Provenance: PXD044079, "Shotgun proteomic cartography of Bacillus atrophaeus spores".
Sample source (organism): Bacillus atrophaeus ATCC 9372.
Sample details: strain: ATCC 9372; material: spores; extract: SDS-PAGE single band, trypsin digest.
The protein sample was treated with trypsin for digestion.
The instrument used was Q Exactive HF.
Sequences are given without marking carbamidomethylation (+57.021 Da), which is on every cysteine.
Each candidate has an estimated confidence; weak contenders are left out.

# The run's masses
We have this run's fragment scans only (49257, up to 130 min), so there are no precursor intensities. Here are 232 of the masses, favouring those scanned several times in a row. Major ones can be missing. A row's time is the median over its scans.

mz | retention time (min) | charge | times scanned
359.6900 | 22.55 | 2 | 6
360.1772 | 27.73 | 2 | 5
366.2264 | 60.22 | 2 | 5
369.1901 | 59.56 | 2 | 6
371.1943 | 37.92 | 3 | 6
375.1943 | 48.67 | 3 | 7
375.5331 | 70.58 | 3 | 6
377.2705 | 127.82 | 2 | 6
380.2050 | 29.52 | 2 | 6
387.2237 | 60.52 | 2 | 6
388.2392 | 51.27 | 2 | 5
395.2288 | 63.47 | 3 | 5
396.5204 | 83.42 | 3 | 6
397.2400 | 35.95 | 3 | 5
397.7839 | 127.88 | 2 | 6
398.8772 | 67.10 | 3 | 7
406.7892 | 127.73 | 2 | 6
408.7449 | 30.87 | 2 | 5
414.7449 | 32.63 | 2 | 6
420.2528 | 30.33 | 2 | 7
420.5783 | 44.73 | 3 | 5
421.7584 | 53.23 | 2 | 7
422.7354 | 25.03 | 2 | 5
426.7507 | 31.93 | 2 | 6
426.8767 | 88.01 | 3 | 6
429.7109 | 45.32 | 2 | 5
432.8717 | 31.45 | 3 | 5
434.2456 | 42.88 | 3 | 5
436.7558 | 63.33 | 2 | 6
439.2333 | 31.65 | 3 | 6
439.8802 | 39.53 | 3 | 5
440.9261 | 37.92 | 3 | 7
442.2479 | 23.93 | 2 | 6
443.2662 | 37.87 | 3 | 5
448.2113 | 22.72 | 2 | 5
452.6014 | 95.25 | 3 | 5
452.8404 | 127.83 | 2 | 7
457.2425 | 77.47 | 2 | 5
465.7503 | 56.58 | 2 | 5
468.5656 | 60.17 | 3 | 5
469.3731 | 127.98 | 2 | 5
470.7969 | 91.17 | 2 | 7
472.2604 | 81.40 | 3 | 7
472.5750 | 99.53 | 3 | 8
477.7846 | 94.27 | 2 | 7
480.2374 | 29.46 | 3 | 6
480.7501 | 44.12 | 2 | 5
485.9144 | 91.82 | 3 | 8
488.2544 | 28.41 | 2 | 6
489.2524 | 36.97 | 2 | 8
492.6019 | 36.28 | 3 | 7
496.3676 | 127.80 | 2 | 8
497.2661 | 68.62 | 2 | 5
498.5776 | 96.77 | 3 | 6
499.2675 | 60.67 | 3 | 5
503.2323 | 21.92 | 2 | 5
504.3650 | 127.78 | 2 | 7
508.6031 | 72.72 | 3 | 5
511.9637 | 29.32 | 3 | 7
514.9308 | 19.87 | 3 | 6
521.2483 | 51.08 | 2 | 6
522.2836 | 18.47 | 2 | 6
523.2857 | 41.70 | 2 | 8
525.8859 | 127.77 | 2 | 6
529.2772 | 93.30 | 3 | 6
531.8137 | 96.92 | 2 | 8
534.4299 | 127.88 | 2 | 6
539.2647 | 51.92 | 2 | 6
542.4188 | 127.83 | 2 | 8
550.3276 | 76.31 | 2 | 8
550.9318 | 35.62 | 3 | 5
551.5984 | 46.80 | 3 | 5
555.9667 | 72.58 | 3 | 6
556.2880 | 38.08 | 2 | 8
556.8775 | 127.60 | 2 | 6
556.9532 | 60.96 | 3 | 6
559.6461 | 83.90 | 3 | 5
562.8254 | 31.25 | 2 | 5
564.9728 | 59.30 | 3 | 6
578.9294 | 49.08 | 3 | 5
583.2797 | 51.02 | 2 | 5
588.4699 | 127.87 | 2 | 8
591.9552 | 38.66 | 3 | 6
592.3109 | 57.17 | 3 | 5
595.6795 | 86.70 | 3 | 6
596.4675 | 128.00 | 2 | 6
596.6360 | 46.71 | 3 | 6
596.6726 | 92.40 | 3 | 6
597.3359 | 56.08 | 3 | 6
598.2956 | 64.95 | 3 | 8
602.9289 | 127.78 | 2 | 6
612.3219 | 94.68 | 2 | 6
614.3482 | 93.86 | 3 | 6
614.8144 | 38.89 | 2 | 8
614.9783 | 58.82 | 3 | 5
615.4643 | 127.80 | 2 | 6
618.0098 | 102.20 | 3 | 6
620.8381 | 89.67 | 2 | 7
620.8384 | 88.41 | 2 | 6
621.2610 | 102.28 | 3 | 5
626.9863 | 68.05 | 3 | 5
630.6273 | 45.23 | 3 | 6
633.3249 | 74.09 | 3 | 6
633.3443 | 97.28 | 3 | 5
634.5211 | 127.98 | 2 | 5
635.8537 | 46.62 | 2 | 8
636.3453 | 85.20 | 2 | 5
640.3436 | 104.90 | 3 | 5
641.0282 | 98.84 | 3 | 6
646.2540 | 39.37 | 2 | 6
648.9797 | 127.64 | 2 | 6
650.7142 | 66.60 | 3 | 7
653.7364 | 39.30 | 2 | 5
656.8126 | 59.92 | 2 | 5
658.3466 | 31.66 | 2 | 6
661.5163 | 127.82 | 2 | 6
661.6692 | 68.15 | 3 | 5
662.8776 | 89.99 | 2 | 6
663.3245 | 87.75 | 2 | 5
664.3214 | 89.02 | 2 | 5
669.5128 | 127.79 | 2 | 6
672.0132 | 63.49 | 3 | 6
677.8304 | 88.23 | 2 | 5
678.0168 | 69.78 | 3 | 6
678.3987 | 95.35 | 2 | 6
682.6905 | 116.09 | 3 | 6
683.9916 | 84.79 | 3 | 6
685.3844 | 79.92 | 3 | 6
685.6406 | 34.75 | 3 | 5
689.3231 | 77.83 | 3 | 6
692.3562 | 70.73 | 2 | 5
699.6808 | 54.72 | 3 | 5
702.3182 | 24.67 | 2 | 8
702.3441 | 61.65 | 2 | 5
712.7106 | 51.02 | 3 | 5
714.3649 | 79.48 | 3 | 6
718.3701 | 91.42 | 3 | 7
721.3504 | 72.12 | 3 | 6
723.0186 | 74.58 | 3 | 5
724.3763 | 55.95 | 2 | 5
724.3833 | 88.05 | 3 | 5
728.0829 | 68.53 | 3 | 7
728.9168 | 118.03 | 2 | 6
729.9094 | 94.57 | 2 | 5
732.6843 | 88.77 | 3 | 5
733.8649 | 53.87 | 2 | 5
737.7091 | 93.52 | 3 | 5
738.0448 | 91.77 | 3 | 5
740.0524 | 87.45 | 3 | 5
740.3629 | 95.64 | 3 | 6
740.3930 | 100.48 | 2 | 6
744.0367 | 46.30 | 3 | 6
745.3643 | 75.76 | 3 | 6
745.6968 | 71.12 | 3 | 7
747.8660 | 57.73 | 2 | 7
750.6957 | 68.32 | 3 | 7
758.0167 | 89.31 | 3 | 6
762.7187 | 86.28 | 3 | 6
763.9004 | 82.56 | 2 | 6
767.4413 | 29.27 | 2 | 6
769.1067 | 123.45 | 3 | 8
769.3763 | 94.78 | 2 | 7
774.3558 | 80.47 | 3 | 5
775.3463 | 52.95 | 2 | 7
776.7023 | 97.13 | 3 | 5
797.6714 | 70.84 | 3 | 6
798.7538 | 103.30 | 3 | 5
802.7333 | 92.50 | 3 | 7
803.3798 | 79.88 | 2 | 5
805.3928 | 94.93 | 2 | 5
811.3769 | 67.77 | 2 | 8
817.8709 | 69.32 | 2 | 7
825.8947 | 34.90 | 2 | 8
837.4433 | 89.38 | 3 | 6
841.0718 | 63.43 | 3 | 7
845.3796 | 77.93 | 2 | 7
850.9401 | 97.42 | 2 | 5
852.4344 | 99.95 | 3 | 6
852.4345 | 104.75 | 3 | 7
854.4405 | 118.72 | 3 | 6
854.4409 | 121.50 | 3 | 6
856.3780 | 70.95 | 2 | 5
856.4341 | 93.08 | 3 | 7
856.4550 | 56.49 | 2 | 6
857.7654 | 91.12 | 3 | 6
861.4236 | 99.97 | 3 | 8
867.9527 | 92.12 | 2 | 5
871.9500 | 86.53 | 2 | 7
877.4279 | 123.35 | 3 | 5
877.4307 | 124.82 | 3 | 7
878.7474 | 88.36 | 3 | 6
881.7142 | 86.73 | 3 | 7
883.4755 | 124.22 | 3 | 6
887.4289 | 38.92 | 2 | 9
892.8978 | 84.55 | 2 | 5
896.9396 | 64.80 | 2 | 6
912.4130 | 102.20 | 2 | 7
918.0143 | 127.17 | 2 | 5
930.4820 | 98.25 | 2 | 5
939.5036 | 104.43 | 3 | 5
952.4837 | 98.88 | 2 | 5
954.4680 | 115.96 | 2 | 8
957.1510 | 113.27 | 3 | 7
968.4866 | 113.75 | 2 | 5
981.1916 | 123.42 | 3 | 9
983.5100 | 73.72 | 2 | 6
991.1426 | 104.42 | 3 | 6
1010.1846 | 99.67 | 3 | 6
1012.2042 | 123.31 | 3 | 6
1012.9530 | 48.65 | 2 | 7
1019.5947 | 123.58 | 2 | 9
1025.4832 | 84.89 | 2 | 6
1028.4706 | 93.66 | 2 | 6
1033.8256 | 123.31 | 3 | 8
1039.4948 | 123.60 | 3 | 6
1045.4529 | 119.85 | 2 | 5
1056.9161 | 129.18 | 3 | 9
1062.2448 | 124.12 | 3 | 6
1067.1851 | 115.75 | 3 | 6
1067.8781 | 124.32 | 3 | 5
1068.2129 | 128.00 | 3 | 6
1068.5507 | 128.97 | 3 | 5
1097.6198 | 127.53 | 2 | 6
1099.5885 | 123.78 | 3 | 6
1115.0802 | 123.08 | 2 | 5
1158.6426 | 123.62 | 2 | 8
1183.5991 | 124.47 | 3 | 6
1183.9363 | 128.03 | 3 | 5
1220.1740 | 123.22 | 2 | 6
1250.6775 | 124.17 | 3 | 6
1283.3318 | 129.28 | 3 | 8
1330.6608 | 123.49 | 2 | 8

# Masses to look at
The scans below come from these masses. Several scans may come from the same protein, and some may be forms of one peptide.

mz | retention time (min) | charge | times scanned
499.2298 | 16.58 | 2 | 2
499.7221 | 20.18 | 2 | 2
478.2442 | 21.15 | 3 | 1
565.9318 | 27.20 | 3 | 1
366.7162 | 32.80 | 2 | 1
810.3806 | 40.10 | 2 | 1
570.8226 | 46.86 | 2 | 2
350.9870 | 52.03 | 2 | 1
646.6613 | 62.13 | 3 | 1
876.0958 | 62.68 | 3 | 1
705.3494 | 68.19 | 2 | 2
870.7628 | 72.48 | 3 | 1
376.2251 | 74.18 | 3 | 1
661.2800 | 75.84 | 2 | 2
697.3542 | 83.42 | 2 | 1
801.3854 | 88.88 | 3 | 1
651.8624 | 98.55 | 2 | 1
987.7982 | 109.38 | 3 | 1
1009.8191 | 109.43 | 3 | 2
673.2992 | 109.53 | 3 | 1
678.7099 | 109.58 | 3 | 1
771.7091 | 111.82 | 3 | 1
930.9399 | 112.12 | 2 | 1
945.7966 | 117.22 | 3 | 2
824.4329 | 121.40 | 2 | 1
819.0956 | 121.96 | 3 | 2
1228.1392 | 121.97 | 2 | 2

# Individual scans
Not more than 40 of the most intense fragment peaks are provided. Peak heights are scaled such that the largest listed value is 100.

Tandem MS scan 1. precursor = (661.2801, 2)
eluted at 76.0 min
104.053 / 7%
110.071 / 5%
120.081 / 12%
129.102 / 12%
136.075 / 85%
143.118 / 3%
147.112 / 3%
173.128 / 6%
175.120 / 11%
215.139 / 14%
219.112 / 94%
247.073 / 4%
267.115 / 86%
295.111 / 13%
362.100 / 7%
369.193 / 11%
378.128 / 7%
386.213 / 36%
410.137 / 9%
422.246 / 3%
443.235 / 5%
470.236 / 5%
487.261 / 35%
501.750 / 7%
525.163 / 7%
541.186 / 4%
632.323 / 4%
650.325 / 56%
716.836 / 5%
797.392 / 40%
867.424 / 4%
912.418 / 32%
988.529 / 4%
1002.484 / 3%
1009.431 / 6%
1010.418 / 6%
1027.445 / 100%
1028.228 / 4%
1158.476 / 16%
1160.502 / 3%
First choice: YMDDFYTPNR
Confidence: secure, 99%
Ions assigned: 104.053 M immonium | 120.081 F immonium | 136.075 Y immonium | 175.120 y1 | 247.073 internal-MD | 267.115 a2 | 295.111 b2 | 362.100 internal-MDD | 378.128 internal-DDF | 386.213 y3 | 410.137 b3 | 470.236 y4-NH3 | 487.261 y4 | 525.163 b4 | 650.325 y5 | 797.392 y6 | 912.418 y7 | 1009.431 y8-H2O | 1010.418 y8-NH3 | 1027.445 y8 | 1158.476 y9

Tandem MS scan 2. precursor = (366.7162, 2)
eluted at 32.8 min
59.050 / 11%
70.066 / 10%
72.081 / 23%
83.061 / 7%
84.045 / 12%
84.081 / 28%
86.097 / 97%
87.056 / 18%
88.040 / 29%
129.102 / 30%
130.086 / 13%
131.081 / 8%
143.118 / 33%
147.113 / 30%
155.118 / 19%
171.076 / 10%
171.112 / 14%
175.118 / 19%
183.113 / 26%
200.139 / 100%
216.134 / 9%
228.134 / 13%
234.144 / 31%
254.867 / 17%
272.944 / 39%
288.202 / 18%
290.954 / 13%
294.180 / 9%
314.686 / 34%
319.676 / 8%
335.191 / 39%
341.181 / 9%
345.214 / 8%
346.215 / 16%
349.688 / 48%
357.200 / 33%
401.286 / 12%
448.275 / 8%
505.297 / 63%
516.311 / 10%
First choice: NLGLTSK
Confidence: secure, 99%
Ions assigned: 84.081 K-NH3 immonium | 86.097 L/I immonium | 87.056 a1 | 129.102 y1-H2O | 130.086 y1-NH3 | 143.118 internal-LG-CO | 147.113 y1 | 171.112 internal-LG | 200.139 a2 | 216.134 y2-H2O | 228.134 b2 | 234.144 y2 | 335.191 y3 | 448.275 y4 | 505.297 y5

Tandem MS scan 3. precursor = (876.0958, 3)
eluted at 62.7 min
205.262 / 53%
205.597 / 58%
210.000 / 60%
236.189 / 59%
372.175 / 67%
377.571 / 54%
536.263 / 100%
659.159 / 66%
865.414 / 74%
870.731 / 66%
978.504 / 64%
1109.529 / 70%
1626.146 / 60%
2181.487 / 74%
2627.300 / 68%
First choice: ELENSKEQM(ox)KGNLMLSLESTNSK
Confidence: uncertain, 55%
Also possible: anything else (uncertain, 45%)
Ions assigned: 372.175 b3 | 536.263 y5 | 865.414 y8 | 978.504 y9 | 1109.529 y10

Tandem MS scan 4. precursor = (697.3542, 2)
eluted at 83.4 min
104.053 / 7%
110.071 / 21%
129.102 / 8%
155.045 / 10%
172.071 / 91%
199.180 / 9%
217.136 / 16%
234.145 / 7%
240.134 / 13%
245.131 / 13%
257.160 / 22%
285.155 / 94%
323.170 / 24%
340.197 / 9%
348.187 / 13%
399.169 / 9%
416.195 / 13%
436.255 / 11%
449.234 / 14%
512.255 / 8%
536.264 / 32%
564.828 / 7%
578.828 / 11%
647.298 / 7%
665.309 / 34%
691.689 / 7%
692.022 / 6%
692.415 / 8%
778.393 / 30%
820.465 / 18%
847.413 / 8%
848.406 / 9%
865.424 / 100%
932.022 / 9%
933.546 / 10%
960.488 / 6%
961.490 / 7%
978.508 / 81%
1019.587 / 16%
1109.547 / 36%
First choice: GNLMLSLESTNSK
Confidence: secure, 99%
Ions assigned: 104.053 M immonium | 129.102 y1-H2O | 155.045 b2-NH3 | 172.071 b2 | 217.136 internal-LM-CO | 234.145 y2 | 245.131 internal-LM | 257.160 a3 | 285.155 b3 | 348.187 y3 | 399.169 b4-NH3 | 416.195 b4 | 449.234 y4 | 512.255 b5-NH3 | 536.264 y5 | 647.298 y6-H2O | 665.309 y6 | 778.393 y7 | 847.413 y8-H2O | 865.424 y8 | 960.488 y9-H2O | 961.490 y9-NH3 | 978.508 y9 | 1109.547 y10

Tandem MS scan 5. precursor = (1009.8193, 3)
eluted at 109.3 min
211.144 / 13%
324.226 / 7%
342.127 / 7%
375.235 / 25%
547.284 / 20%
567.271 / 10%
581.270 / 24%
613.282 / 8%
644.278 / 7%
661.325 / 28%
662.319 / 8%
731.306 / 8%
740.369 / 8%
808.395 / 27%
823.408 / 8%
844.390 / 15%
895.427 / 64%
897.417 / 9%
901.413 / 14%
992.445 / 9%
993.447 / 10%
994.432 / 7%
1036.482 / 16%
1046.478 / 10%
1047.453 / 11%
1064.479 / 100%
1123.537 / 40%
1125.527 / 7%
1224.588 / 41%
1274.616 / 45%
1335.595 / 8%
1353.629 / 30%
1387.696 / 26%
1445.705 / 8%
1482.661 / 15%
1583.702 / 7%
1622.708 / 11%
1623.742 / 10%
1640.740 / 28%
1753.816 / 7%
First choice: ATYGNHSLGYPILGTEETLDSFNGDSLR
Confidence: secure, 99%
Ions assigned: 211.144 internal-PI | 324.226 internal-PIL | 375.235 y3 | 547.284 y5 | 581.270 b11^2 | 644.278 b6 | 661.325 y6 | 731.306 b7 | 808.395 y7 | 844.390 b8 | 895.427 y8 | 901.413 b9 | 992.445 y9-H2O | 993.447 y9-H2O isotope | 1036.482 a10 | 1046.478 b10-H2O | 1047.453 b10-NH3 | 1064.479 b10 | 1123.537 y10 | 1224.588 y11 | 1274.616 b12 | 1353.629 y12 | 1387.696 b13 | 1482.661 y13 | 1640.740 y15 | 1753.816 y16

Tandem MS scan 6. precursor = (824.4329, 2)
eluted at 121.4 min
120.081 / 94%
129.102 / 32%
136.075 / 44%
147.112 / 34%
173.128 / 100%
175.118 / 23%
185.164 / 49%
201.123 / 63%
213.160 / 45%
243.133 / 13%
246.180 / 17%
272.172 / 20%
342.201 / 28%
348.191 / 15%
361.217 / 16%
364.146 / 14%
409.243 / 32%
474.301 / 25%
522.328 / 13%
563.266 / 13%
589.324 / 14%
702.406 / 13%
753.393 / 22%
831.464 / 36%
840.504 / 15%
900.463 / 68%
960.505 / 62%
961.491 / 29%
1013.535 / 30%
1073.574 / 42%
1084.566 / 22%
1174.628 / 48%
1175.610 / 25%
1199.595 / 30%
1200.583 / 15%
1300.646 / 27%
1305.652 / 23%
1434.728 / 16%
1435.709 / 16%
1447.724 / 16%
First choice: SIFTDALFCALYVK
Confidence: probable, 90%
Ions assigned: 120.081 F immonium | 129.102 y1-H2O | 136.075 Y immonium | 147.112 y1 | 173.128 a2 | 201.123 b2 | 246.180 y2 | 348.191 b3 | 364.146 internal-FTD | 409.243 y3 | 522.328 y4 | 753.393 y6 | 900.463 y7 | 1013.535 y8 | 1199.595 y10 | 1300.646 y11 | 1447.724 y12
Likely interfering peptide: VLEMTIEELDLSVR (2+, m/z 823.94): 175.118 y1 | 213.160 b2 | 342.201 b3 | 361.217 y3 | 474.301 y4 | 589.324 y5 | 1073.574 y9 | 1174.628 y10

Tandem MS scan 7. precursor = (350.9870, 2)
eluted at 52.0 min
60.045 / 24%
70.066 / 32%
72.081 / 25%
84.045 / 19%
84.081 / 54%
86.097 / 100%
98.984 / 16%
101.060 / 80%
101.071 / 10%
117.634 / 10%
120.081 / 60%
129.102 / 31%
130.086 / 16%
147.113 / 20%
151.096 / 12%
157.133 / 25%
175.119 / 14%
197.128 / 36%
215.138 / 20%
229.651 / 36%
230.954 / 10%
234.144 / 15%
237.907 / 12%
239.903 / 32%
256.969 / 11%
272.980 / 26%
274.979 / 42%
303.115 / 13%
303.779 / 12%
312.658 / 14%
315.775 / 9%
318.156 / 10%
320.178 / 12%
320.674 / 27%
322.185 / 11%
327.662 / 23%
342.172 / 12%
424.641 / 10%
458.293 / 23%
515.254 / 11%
First choice: not identified

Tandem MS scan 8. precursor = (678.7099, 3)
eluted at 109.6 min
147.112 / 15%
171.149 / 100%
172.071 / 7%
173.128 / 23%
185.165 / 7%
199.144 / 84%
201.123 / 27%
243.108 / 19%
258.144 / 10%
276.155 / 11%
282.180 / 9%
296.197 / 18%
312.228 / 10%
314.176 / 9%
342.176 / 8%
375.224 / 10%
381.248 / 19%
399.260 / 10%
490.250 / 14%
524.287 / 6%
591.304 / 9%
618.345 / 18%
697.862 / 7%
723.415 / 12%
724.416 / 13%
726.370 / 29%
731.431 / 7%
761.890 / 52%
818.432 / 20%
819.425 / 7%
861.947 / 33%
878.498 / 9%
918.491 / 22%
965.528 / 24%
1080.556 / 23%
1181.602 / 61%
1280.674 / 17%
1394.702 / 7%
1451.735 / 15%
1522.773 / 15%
First choice: VVISIAGNVTDSFIKDVEK
Confidence: secure, 99%
Ions assigned: 147.112 y1 | 171.149 a2 | 172.071 internal-GN | 173.128 internal-IS-CO | 199.144 b2 | 201.123 internal-IS | 243.108 internal-AGN | 258.144 y2-H2O | 276.155 y2 | 312.228 b3 | 342.176 internal-AGNV | 375.224 y3 | 381.248 b4-H2O | 399.260 b4 | 490.250 y4 | 591.304 y10^2 | 618.345 y5 | 697.862 y12^2 | 726.370 y13^2 | 731.431 y6 | 761.890 y14^2 | 818.432 y15^2 | 861.947 y16^2 | 878.498 y7 | 918.491 y17^2 | 965.528 y8 | 1080.556 y9 | 1181.602 y10 | 1280.674 y11 | 1394.702 y12 | 1451.735 y13 | 1522.773 y14

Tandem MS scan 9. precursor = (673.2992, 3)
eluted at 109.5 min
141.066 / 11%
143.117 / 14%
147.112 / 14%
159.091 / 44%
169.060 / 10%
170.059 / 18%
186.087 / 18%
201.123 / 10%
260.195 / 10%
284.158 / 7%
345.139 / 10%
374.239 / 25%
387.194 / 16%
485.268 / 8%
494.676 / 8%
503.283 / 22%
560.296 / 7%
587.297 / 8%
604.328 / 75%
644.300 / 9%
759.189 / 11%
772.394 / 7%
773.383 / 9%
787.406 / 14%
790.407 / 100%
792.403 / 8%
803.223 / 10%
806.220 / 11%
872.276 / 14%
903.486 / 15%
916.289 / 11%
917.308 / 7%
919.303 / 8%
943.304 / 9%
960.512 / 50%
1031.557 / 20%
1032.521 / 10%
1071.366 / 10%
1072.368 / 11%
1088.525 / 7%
First choice: no peptide assigned

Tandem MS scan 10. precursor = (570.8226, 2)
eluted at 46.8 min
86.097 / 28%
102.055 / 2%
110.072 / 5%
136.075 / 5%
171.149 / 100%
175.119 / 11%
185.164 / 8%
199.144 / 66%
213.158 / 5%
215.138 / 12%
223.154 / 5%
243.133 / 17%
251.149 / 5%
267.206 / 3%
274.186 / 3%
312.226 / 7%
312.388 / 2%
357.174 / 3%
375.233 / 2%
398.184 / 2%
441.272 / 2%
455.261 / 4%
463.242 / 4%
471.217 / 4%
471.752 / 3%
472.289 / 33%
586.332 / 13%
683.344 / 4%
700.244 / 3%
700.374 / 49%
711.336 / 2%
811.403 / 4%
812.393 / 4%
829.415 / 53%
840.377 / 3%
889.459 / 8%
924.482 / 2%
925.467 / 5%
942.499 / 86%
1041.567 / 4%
First choice: VVLENNPTVR
Confidence: secure, 99%
Ions assigned: 86.097 L/I immonium | 102.055 E immonium | 171.149 a2 | 175.119 y1 | 185.164 internal-VL-CO | 199.144 b2 | 213.158 internal-VL | 215.138 internal-LE-CO | 243.133 internal-LE | 274.186 y2 | 312.226 b3 | 357.174 internal-LEN | 375.233 y3 | 441.272 b4 | 455.261 y4-NH3 | 463.242 y8-NH3^2 | 471.217 internal-LENN | 471.752 y8^2 | 472.289 y4 | 586.332 y5 | 683.344 y6-NH3 | 700.374 y6 | 811.403 y7-H2O | 812.393 y7-NH3 | 829.415 y7 | 924.482 y8-H2O | 925.467 y8-NH3 | 942.499 y8 | 1041.567 y9

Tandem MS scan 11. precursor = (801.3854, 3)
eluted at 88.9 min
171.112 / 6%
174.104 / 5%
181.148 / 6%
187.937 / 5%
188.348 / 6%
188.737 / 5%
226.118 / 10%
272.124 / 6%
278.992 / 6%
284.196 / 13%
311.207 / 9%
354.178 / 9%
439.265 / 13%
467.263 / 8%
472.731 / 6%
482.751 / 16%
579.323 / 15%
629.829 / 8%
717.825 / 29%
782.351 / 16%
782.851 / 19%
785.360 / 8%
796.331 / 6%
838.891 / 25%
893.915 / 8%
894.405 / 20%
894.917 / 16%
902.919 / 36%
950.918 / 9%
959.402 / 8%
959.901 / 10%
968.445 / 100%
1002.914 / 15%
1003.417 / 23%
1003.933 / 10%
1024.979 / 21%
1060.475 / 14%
First choice: GAGPAIMQLEPEEDNRDGYAIR
Confidence: probable, 90%
Ions assigned: 226.118 internal-AGP | 354.178 b5 | 439.265 a6 | 467.263 b6 | 482.751 y8^2 | 579.323 y5 | 717.825 y12^2 | 782.351 y13^2 | 782.851 y13^2 isotope | 838.891 y14^2 | 893.915 y15-H2O^2 | 894.405 y15-NH3^2 | 902.919 y15^2 | 968.445 y16^2 | 1024.979 y17^2

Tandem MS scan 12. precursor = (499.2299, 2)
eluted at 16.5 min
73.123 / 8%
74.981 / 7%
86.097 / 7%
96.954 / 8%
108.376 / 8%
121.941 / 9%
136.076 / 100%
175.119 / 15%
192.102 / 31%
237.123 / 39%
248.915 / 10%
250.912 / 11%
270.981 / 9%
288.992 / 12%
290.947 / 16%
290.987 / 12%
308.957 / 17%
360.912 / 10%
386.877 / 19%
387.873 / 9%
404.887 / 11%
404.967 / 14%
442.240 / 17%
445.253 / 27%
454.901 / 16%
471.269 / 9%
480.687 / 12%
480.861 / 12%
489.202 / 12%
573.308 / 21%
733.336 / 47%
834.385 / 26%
First choice: YTCQNGVR
Confidence: secure, 99%
Ions assigned: 136.076 Y immonium | 175.119 y1 | 237.123 a2 | 445.253 y4 | 573.308 y5 | 733.336 y6 | 834.385 y7

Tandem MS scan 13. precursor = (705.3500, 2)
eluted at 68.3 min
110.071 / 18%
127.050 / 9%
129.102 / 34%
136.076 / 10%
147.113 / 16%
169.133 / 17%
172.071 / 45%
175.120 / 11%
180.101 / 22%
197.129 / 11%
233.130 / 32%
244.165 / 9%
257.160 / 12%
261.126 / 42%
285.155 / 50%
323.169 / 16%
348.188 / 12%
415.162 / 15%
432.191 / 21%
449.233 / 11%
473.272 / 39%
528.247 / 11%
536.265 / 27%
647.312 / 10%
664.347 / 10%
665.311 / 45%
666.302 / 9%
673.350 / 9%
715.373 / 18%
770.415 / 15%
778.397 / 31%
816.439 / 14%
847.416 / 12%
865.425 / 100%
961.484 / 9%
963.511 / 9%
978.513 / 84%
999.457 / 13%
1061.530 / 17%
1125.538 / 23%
Compared with scan 4, the neutral mass is about 15.99 Da heavier. Shared peaks include that scan's b3, y3, y4, y5, y6, y7, y8 and y9. Shifted by that mass: scan 4's b4 to 432.191, y10 to 1125.538.
First choice: GNLM(ox)LSLESTNSK
Confidence: secure, 99%
Ions assigned: 129.102 y1-H2O | 147.113 y1 | 172.071 b2 | 233.130 internal-LM(ox)-CO | 257.160 a3 | 261.126 internal-LM(ox) | 285.155 b3 | 348.188 y3 | 415.162 b4-NH3 | 432.191 b4 | 449.233 y4 | 528.247 b5-NH3 | 536.265 y5 | 665.311 y6 | 673.350 precursor-CH4SO^2 | 778.397 y7 | 847.416 y8-H2O | 865.425 y8 | 978.513 y9 | 1125.538 y10

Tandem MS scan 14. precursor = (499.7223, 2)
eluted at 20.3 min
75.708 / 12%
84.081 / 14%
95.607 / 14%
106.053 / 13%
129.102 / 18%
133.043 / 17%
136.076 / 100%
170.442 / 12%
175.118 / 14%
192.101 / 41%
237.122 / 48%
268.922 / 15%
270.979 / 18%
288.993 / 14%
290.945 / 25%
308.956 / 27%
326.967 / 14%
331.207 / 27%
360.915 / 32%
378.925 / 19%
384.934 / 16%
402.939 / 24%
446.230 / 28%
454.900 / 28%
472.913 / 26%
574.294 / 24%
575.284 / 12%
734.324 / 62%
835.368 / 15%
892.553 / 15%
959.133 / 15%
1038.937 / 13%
Against scan 12, the neutral mass is about 0.98 Da heavier. Recurring here: scan 12's y1. Shifted by that mass: scan 12's y4 to 446.230, y5 to 574.294, y6 to 734.324, y7 to 835.368.
First choice: YTCQN(deam)GVR
Confidence: secure, 98%
Ions assigned: 133.043 C(cam) immonium | 136.076 Y immonium | 175.118 y1 | 237.122 a2 | 331.207 y3 | 446.230 y4 | 574.294 y5 | 734.324 y6 | 835.368 y7

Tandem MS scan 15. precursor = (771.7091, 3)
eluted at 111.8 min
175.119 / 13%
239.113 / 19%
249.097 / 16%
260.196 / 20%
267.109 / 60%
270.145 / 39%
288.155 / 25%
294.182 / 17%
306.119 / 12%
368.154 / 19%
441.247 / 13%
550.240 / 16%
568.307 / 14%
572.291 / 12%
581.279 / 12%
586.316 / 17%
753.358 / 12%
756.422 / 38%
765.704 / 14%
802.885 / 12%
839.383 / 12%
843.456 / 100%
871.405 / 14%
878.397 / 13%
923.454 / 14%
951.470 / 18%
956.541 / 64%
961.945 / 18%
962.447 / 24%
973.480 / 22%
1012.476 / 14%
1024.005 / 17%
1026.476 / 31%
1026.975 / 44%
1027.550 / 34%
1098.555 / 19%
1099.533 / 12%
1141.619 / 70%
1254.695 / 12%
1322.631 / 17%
First choice: HETPEINGISHFLEHMFFK
Confidence: secure, 99%
Ions assigned: 239.113 a2 | 249.097 b2-H2O | 267.109 b2 | 294.182 y2 | 368.154 b3 | 441.247 y3 | 572.291 y4 | 765.704 precursor-H2O^3 | 802.885 b14^2 | 871.405 b15^2 | 878.397 b8 | 951.470 y7 | 973.480 y16^2 | 1024.005 y17^2 | 1322.631 y10
Likely interfering peptide: SSLLNAISPELELR (2+, m/z 771.43): 175.119 y1 | 288.155 b3 | 586.316 b6 | 756.422 y6 | 843.456 y7 | 956.541 y8 | 1141.619 y10 | 1254.695 y11

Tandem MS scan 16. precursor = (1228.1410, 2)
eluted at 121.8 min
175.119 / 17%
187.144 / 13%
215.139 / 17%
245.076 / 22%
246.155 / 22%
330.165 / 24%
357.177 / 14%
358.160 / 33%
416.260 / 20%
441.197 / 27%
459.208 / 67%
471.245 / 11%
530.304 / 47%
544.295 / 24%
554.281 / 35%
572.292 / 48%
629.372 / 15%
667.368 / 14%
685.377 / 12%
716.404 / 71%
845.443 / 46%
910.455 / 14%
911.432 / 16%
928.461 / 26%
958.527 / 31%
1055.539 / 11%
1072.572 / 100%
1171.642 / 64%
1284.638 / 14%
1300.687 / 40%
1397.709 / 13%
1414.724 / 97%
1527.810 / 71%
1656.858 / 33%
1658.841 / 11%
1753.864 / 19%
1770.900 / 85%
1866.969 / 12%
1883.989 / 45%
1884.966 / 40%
First choice: TLDEIINELNEVNLESVNGLAR
Confidence: secure, 99%
Ions assigned: 175.119 y1 | 187.144 a2 | 215.139 b2 | 245.076 internal-DE | 246.155 y2 | 330.165 b3 | 357.177 internal-INE | 358.160 internal-LDE | 416.260 y4 | 441.197 b4-H2O | 459.208 b4 | 471.245 internal-LDEI | 530.304 y5 | 544.295 a5 | 554.281 b5-H2O | 572.292 b5 | 629.372 y6 | 667.368 b6-H2O | 685.377 b6 | 716.404 y7 | 845.443 y8 | 910.455 b8-H2O | 911.432 b8-NH3 | 928.461 b8 | 958.527 y9 | 1055.539 y10-NH3 | 1072.572 y10 | 1171.642 y11 | 1284.638 b11 | 1300.687 y12 | 1397.709 y13-NH3 | 1414.724 y13 | 1527.810 y14 | 1656.858 y15 | 1753.864 y16-NH3 | 1770.900 y16 | 1866.969 y17-NH3 | 1883.989 y17

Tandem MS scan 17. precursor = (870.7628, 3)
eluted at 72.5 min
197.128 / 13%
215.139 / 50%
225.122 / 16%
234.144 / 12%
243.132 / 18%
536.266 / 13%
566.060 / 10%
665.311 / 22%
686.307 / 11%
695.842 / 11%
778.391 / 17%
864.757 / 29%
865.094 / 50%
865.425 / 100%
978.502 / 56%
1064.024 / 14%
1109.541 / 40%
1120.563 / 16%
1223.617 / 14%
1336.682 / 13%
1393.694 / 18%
Compared with scan 4, this peptide measures about 1216.57 Da heavier. Recurring here: that scan's y2, y5, y6, y7, y8, y9 and y10.
First choice: ELENSKEQMKGNLMLSLESTNSK
Confidence: secure, 99%
Ions assigned: 215.139 a2 | 225.122 y4^2 | 234.144 y2 | 243.132 b2 | 536.266 y5 | 665.311 y6 | 686.307 b12-NH3^2 | 778.391 y7 | 864.757 precursor-H2O^3 | 865.094 precursor-NH3^3 | 865.425 y8 | 978.502 y9 | 1109.541 y10 | 1336.682 y12 | 1393.694 y13

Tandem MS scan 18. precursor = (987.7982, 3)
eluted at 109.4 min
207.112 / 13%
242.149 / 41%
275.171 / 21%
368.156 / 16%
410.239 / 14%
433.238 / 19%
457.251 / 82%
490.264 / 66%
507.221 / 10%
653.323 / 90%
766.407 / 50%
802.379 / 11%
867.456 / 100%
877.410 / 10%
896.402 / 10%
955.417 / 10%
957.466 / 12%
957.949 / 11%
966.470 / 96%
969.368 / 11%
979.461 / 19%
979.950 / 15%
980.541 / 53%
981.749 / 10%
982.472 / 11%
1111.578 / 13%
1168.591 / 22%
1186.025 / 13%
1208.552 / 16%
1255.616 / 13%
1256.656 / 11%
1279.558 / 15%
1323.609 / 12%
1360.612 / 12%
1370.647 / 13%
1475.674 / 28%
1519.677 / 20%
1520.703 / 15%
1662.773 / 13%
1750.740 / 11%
First choice: GLAYSVFSYHSSYEDSGMLTIYGGTGAK
Confidence: probable, 90%
Ions assigned: 242.149 b3 | 275.171 y3 | 433.238 y5 | 490.264 y6 | 653.323 y7 | 766.407 y8 | 867.456 y9 | 980.541 y10 | 1111.578 y11 | 1168.591 y12 | 1186.025 y22^2 | 1255.616 y13 | 1360.612 y25^2 | 1370.647 y14 | 1662.773 y16

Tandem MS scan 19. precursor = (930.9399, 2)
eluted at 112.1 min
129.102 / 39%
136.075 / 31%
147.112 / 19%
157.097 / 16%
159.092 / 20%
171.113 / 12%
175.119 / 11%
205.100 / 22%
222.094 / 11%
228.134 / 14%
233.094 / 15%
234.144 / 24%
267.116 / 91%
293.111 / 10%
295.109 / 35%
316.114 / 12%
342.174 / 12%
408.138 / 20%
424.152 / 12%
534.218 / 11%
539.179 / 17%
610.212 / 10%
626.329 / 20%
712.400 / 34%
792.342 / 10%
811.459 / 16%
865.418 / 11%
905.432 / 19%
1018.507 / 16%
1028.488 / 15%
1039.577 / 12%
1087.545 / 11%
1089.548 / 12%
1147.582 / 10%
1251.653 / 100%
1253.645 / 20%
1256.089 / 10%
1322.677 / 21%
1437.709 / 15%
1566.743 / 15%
First choice: MYEDAPDDIVHDLLSK
Confidence: secure, 99%
Ions assigned: 129.102 y1-H2O | 136.075 Y immonium | 147.112 y1 | 234.144 y2 | 267.116 a2 | 293.111 internal-YE | 295.109 b2 | 316.114 internal-EDA | 408.138 internal-YED | 424.152 b3 | 539.179 b4 | 610.212 b5 | 626.329 y11^2 | 712.400 y6 | 811.459 y7 | 865.418 y15^2 | 1039.577 y9 | 1251.653 y11 | 1322.677 y12 | 1437.709 y13 | 1566.743 y14

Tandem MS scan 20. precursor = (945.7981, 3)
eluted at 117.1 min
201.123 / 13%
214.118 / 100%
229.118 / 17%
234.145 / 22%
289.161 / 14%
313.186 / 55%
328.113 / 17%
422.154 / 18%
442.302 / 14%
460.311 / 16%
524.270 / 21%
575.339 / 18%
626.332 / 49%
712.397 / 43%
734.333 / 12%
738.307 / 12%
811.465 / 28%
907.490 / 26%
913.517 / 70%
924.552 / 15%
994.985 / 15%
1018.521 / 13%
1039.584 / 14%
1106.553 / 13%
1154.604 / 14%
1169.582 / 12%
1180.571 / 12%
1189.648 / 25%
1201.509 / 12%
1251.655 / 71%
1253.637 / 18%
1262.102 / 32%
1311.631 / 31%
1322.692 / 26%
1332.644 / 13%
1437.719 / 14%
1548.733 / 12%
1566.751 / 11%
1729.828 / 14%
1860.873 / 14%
Against scan 19, the neutral mass is about 974.51 Da heavier. Recurring here: scan 19's y6, y7, y9, y11, y11^2, y12, y13 and y14.
First choice: NVVYEEIKMYEDAPDDIVHDLLSK
Confidence: secure, 99%
Ions assigned: 201.123 internal-LS | 214.118 b2 | 229.118 internal-DI | 234.145 y2 | 313.186 b3 | 328.113 internal-PDD | 422.154 internal-YEE | 442.302 y4-H2O | 460.311 y4 | 575.339 y5 | 626.332 y11^2 | 712.397 y6 | 734.333 b6 | 811.465 y7 | 924.552 y8 | 994.985 y17^2 | 1039.584 y9 | 1106.553 b9 | 1154.604 y10 | 1180.571 y20^2 | 1251.655 y11 | 1262.102 y21^2 | 1311.631 y22^2 | 1322.692 y12 | 1437.719 y13 | 1566.751 y14 | 1729.828 y15 | 1860.873 y16

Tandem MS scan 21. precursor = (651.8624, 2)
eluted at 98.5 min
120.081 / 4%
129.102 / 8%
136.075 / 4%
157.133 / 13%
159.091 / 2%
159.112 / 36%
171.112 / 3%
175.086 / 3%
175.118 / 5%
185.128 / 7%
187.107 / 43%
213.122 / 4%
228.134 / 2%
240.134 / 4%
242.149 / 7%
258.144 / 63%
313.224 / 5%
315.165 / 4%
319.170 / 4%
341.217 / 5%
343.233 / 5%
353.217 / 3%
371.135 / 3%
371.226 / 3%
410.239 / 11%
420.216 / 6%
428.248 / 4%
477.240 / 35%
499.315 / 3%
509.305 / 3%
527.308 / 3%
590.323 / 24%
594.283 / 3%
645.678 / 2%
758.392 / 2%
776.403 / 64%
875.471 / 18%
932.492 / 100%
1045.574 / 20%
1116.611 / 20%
First choice: SVAIGVWIGTGSR
Confidence: secure, 99%
Ions assigned: 157.133 internal-AI-CO | 159.091 W immonium | 159.112 a2 | 171.112 internal-VA | 175.118 y1 | 185.128 internal-AI | 187.107 b2 | 240.134 b3-H2O | 242.149 internal-AIG | 258.144 b3 | 319.170 y3 | 341.217 internal-VAIG | 343.233 a4 | 353.217 b4-H2O | 371.226 b4 | 410.239 b5-H2O | 420.216 y4 | 428.248 b5 | 477.240 y5 | 509.305 b6-H2O | 590.323 y6 | 758.392 y7-H2O | 776.403 y7 | 875.471 y8 | 932.492 y9 | 1045.574 y10 | 1116.611 y11

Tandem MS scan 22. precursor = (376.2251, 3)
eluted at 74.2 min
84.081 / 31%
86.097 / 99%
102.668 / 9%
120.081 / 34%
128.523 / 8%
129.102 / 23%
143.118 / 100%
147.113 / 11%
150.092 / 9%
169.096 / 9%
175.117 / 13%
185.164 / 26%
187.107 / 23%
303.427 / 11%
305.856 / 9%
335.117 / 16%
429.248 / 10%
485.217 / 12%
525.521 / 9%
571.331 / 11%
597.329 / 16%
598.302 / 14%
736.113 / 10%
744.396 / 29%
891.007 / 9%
First choice: GIVLFHEALK
Confidence: probable, 90%
Ions assigned: 84.081 K-NH3 immonium | 86.097 L/I immonium | 120.081 F immonium | 129.102 y1-H2O | 143.118 a2 | 147.113 y1 | 429.248 y7^2 | 485.217 internal-FHEA | 597.329 y5 | 744.396 y6

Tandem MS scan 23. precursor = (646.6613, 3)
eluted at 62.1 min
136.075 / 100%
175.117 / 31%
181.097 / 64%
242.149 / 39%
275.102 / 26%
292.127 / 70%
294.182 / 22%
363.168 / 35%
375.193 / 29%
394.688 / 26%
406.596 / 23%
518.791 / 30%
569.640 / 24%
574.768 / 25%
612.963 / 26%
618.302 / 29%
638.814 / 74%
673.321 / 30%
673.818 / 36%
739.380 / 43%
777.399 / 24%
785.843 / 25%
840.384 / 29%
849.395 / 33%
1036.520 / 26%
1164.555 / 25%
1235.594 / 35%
First choice: YQAVIQAQEEQFKAER
Confidence: probable, 90%
Ions assigned: 136.075 Y immonium | 175.117 y1 | 242.149 internal-IQ | 275.102 b2-NH3 | 292.127 b2 | 363.168 b3 | 375.193 y3 | 618.302 y10^2 | 673.321 y11-H2O^2 | 673.818 y11-NH3^2 | 1164.555 y9 | 1235.594 y10

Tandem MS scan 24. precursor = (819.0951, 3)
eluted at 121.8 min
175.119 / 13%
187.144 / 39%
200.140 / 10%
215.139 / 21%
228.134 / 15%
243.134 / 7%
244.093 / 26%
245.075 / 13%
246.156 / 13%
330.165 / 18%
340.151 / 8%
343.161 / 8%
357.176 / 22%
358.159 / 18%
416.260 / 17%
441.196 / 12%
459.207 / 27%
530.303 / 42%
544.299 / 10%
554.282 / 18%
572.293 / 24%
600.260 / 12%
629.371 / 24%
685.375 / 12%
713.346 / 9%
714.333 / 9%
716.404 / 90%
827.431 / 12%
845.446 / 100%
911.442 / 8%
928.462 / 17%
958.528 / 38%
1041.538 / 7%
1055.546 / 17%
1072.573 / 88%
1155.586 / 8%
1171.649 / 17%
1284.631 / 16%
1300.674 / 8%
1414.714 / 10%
Same neutral mass as scan 16, in a different charge state and at about the same time. Recurring here: that scan's y6, y7, y8, y9, y10, y11, y12 and y13.
First choice: TLDEIINELNEVNLESVNGLAR
Confidence: secure, 99%
Ions assigned: 175.119 y1 | 187.144 a2 | 200.140 internal-IN-CO | 215.139 b2 | 228.134 internal-IN | 243.134 internal-EI | 244.093 internal-NE | 245.075 internal-DE | 246.156 y2 | 330.165 b3 | 340.151 internal-LDE-H2O | 343.161 internal-NEV | 357.176 internal-INE | 358.159 internal-LDE | 416.260 y4 | 441.196 b4-H2O | 459.207 b4 | 530.303 y5 | 544.299 a5 | 554.282 b5-H2O | 572.293 b5 | 629.371 y6 | 685.375 b6 | 716.404 y7 | 827.431 y8-H2O | 845.446 y8 | 911.442 b8-NH3 | 928.462 b8 | 958.528 y9 | 1041.538 b9 | 1055.546 y10-NH3 | 1072.573 y10 | 1155.586 b10 | 1171.649 y11 | 1284.631 b11 | 1300.674 y12 | 1414.714 y13

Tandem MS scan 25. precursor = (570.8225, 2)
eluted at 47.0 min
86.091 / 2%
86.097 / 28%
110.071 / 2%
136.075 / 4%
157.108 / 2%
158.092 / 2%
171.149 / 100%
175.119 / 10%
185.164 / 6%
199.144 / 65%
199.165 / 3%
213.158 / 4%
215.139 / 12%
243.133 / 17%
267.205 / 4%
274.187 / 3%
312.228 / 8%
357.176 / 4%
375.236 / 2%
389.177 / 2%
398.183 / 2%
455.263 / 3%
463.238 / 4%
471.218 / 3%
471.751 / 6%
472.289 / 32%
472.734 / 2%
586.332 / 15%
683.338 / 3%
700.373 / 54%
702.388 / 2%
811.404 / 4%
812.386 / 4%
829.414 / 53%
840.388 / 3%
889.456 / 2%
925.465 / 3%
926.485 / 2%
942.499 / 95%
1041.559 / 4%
The same precursor as scan 10 and at about the same time. Recurring here: that scan's y3, y4, y5, y6, y7, y8, y8^2 and y9.
First choice: VVLENNPTVR
Confidence: secure, 99%
Ions assigned: 86.097 L/I immonium | 157.108 y1-H2O | 158.092 y1-NH3 | 171.149 a2 | 175.119 y1 | 185.164 internal-VL-CO | 199.144 b2 | 213.158 internal-VL | 215.139 internal-LE-CO | 243.133 internal-LE | 274.187 y2 | 312.228 b3 | 357.176 internal-LEN | 375.236 y3 | 455.263 y4-NH3 | 463.238 y8-NH3^2 | 471.218 internal-LENN | 471.751 y8^2 | 472.289 y4 | 586.332 y5 | 700.373 y6 | 811.404 y7-H2O | 812.386 y7-NH3 | 829.414 y7 | 925.465 y8-NH3 | 942.499 y8 | 1041.559 y9

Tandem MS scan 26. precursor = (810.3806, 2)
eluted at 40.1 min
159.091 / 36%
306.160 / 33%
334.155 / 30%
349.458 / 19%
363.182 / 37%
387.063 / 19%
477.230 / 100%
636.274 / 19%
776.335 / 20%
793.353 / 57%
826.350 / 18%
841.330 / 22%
First choice: WFGTYEAKGAASGM(ox)K
Confidence: outside chance, 25%
Also possible: anything else (favoured, 75%)
Ions assigned: 159.091 W immonium | 306.160 a2 | 334.155 b2 | 363.182 a3

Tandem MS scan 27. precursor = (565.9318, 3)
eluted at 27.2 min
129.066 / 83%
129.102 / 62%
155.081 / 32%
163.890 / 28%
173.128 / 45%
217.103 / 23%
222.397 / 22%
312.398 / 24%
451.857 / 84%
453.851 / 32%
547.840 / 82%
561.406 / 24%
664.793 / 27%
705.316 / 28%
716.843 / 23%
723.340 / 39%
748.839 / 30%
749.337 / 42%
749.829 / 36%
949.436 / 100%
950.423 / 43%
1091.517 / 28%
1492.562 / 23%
First choice: GAASGM(ox)KQPEFHYEK
Confidence: probable, 90%
Ions assigned: 129.066 b2 | 129.102 y1-H2O | 705.316 y11^2 | 716.843 y12-CH4SO^2 | 723.340 y5 | 748.839 y12^2 | 749.337 y12^2 isotope | 949.436 y7

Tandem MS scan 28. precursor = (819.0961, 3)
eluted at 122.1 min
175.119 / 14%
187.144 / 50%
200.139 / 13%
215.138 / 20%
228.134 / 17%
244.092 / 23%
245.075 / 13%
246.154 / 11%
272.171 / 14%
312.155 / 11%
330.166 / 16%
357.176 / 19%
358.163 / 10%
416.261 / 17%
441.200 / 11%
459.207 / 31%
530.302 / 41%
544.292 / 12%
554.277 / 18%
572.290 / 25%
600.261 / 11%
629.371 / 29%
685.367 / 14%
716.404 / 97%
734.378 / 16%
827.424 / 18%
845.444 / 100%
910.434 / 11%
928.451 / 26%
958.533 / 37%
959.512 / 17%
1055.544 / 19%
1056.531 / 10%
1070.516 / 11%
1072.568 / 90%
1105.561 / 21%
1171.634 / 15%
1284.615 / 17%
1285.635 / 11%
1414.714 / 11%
The same neutral mass as scan 16, in a different charge state and at about the same time. Shared peaks include scan 16's y5, y6, y7, y8, y9, y10, y11 and y13.
First choice: TLDEIINELNEVNLESVNGLAR
Confidence: secure, 99%
Ions assigned: 175.119 y1 | 187.144 a2 | 200.139 internal-IN-CO | 215.138 b2 | 228.134 internal-IN | 244.092 internal-NE | 245.075 internal-DE | 246.154 y2 | 312.155 b3-H2O | 330.166 b3 | 357.176 internal-INE | 416.261 y4 | 441.200 b4-H2O | 459.207 b4 | 530.302 y5 | 544.292 a5 | 554.277 b5-H2O | 572.290 b5 | 629.371 y6 | 685.367 b6 | 716.404 y7 | 827.424 y8-H2O | 845.444 y8 | 910.434 b8-H2O | 928.451 b8 | 958.533 y9 | 1055.544 y10-NH3 | 1072.568 y10 | 1171.634 y11 | 1284.615 b11 | 1414.714 y13

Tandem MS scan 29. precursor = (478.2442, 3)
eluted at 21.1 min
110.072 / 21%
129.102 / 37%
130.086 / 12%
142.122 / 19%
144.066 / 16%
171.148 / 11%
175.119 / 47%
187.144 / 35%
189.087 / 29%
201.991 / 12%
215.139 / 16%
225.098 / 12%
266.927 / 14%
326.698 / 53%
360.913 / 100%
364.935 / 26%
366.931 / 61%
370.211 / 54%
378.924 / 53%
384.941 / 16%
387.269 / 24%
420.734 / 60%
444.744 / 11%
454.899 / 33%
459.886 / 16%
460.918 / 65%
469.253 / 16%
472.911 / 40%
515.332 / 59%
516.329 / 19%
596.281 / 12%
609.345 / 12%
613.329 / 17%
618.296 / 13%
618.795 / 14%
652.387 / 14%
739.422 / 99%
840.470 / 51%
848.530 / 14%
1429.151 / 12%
First choice: unassigned
Seems to contain ions of: ITSHQLVR (2+, m/z 477.28): 175.119 y1 | 215.139 b2 | 387.269 y3 | 515.332 y4 | 652.387 y5 | 739.422 y6 | 840.470 y7

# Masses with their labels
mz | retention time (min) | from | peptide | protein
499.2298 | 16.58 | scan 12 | YTCQNGVR | MlpA (A0ABM5LWN6)
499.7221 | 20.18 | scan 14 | YTCQN(deam)GVR | MlpA (A0ABM5LWN6)
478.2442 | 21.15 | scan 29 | unknown | -
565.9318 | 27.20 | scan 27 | GAASGM(ox)KQPEFHYEK | MlpA (A0ABM5LWN6)
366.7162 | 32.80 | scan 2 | NLGLTSK | mraY
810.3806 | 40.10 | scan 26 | WFGTYEAKGAASGM(ox)K (only a guess) | MlpA (A0ABM5LWN6), if the peptide is right
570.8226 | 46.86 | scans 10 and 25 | VVLENNPTVR | MlpA (A0ABM5LWN6)
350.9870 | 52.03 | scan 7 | unknown | -
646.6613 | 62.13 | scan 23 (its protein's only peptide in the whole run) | YQAVIQAQEEQFKAER | Glycosyltransferase (A0ABN3ZF27) (rests on one peptide)
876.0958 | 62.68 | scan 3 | ELENSKEQM(ox)KGNLMLSLESTNSK (uncertain) | MlpA (A0ABM5LWN6), if the peptide is right
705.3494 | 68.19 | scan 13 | GNLM(ox)LSLESTNSK | MlpA (A0ABM5LWN6)
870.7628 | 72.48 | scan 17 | ELENSKEQMKGNLMLSLESTNSK | MlpA (A0ABM5LWN6)
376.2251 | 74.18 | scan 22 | GIVLFHEALK | Activator of nitric oxide reductase (A0ABM5LXD0)
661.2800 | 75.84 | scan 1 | YMDDFYTPNR | MlpA (A0ABM5LWN6)
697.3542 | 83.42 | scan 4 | GNLMLSLESTNSK | MlpA (A0ABM5LWN6)
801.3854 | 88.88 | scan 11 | GAGPAIMQLEPEEDNRDGYAIR | Activator of nitric oxide reductase (A0ABM5LXD0)
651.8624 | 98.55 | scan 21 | SVAIGVWIGTGSR | MlpA (A0ABM5LWN6)
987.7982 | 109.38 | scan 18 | GLAYSVFSYHSSYEDSGMLTIYGGTGAK | MlpA (A0ABM5LWN6)
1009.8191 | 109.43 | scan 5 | ATYGNHSLGYPILGTEETLDSFNGDSLR | MlpA (A0ABM5LWN6)
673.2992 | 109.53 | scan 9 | unknown | -
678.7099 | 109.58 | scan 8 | VVISIAGNVTDSFIKDVEK | MlpA (A0ABM5LWN6)
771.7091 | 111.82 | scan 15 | HETPEINGISHFLEHMFFK | MlpA (A0ABM5LWN6)
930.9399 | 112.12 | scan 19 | MYEDAPDDIVHDLLSK | MlpA (A0ABM5LWN6)
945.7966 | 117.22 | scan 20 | NVVYEEIKMYEDAPDDIVHDLLSK | MlpA (A0ABM5LWN6)
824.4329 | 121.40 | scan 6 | SIFTDALFCALYVK | Activator of nitric oxide reductase (A0ABM5LXD0)
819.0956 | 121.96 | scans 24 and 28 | TLDEIINELNEVNLESVNGLAR | MlpA (A0ABM5LWN6)
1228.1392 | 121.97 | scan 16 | TLDEIINELNEVNLESVNGLAR | MlpA (A0ABM5LWN6)

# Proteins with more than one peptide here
- Scans 1, 4, 5, 8, 10, 12, 13, 14, 15, 16, 17, 18, 19, 20, 21, 24, 25, 27 and 28: 14 peptides of MlpA (BATR1942_06160, A0ABM5LWN6). These scans cover residues 5-54, 121-172, 174-202, 211-225, 278-305, 330-352 and 368-389 of its 410 residues. Scans 3 and 26 may belong here too.
- Scans 6, 11 and 22: 3 peptides of Activator of nitric oxide reductase (BATR1942_08360, A0ABM5LXD0). These scans cover residues 152-165, 465-474 and 514-535 of its 638 residues.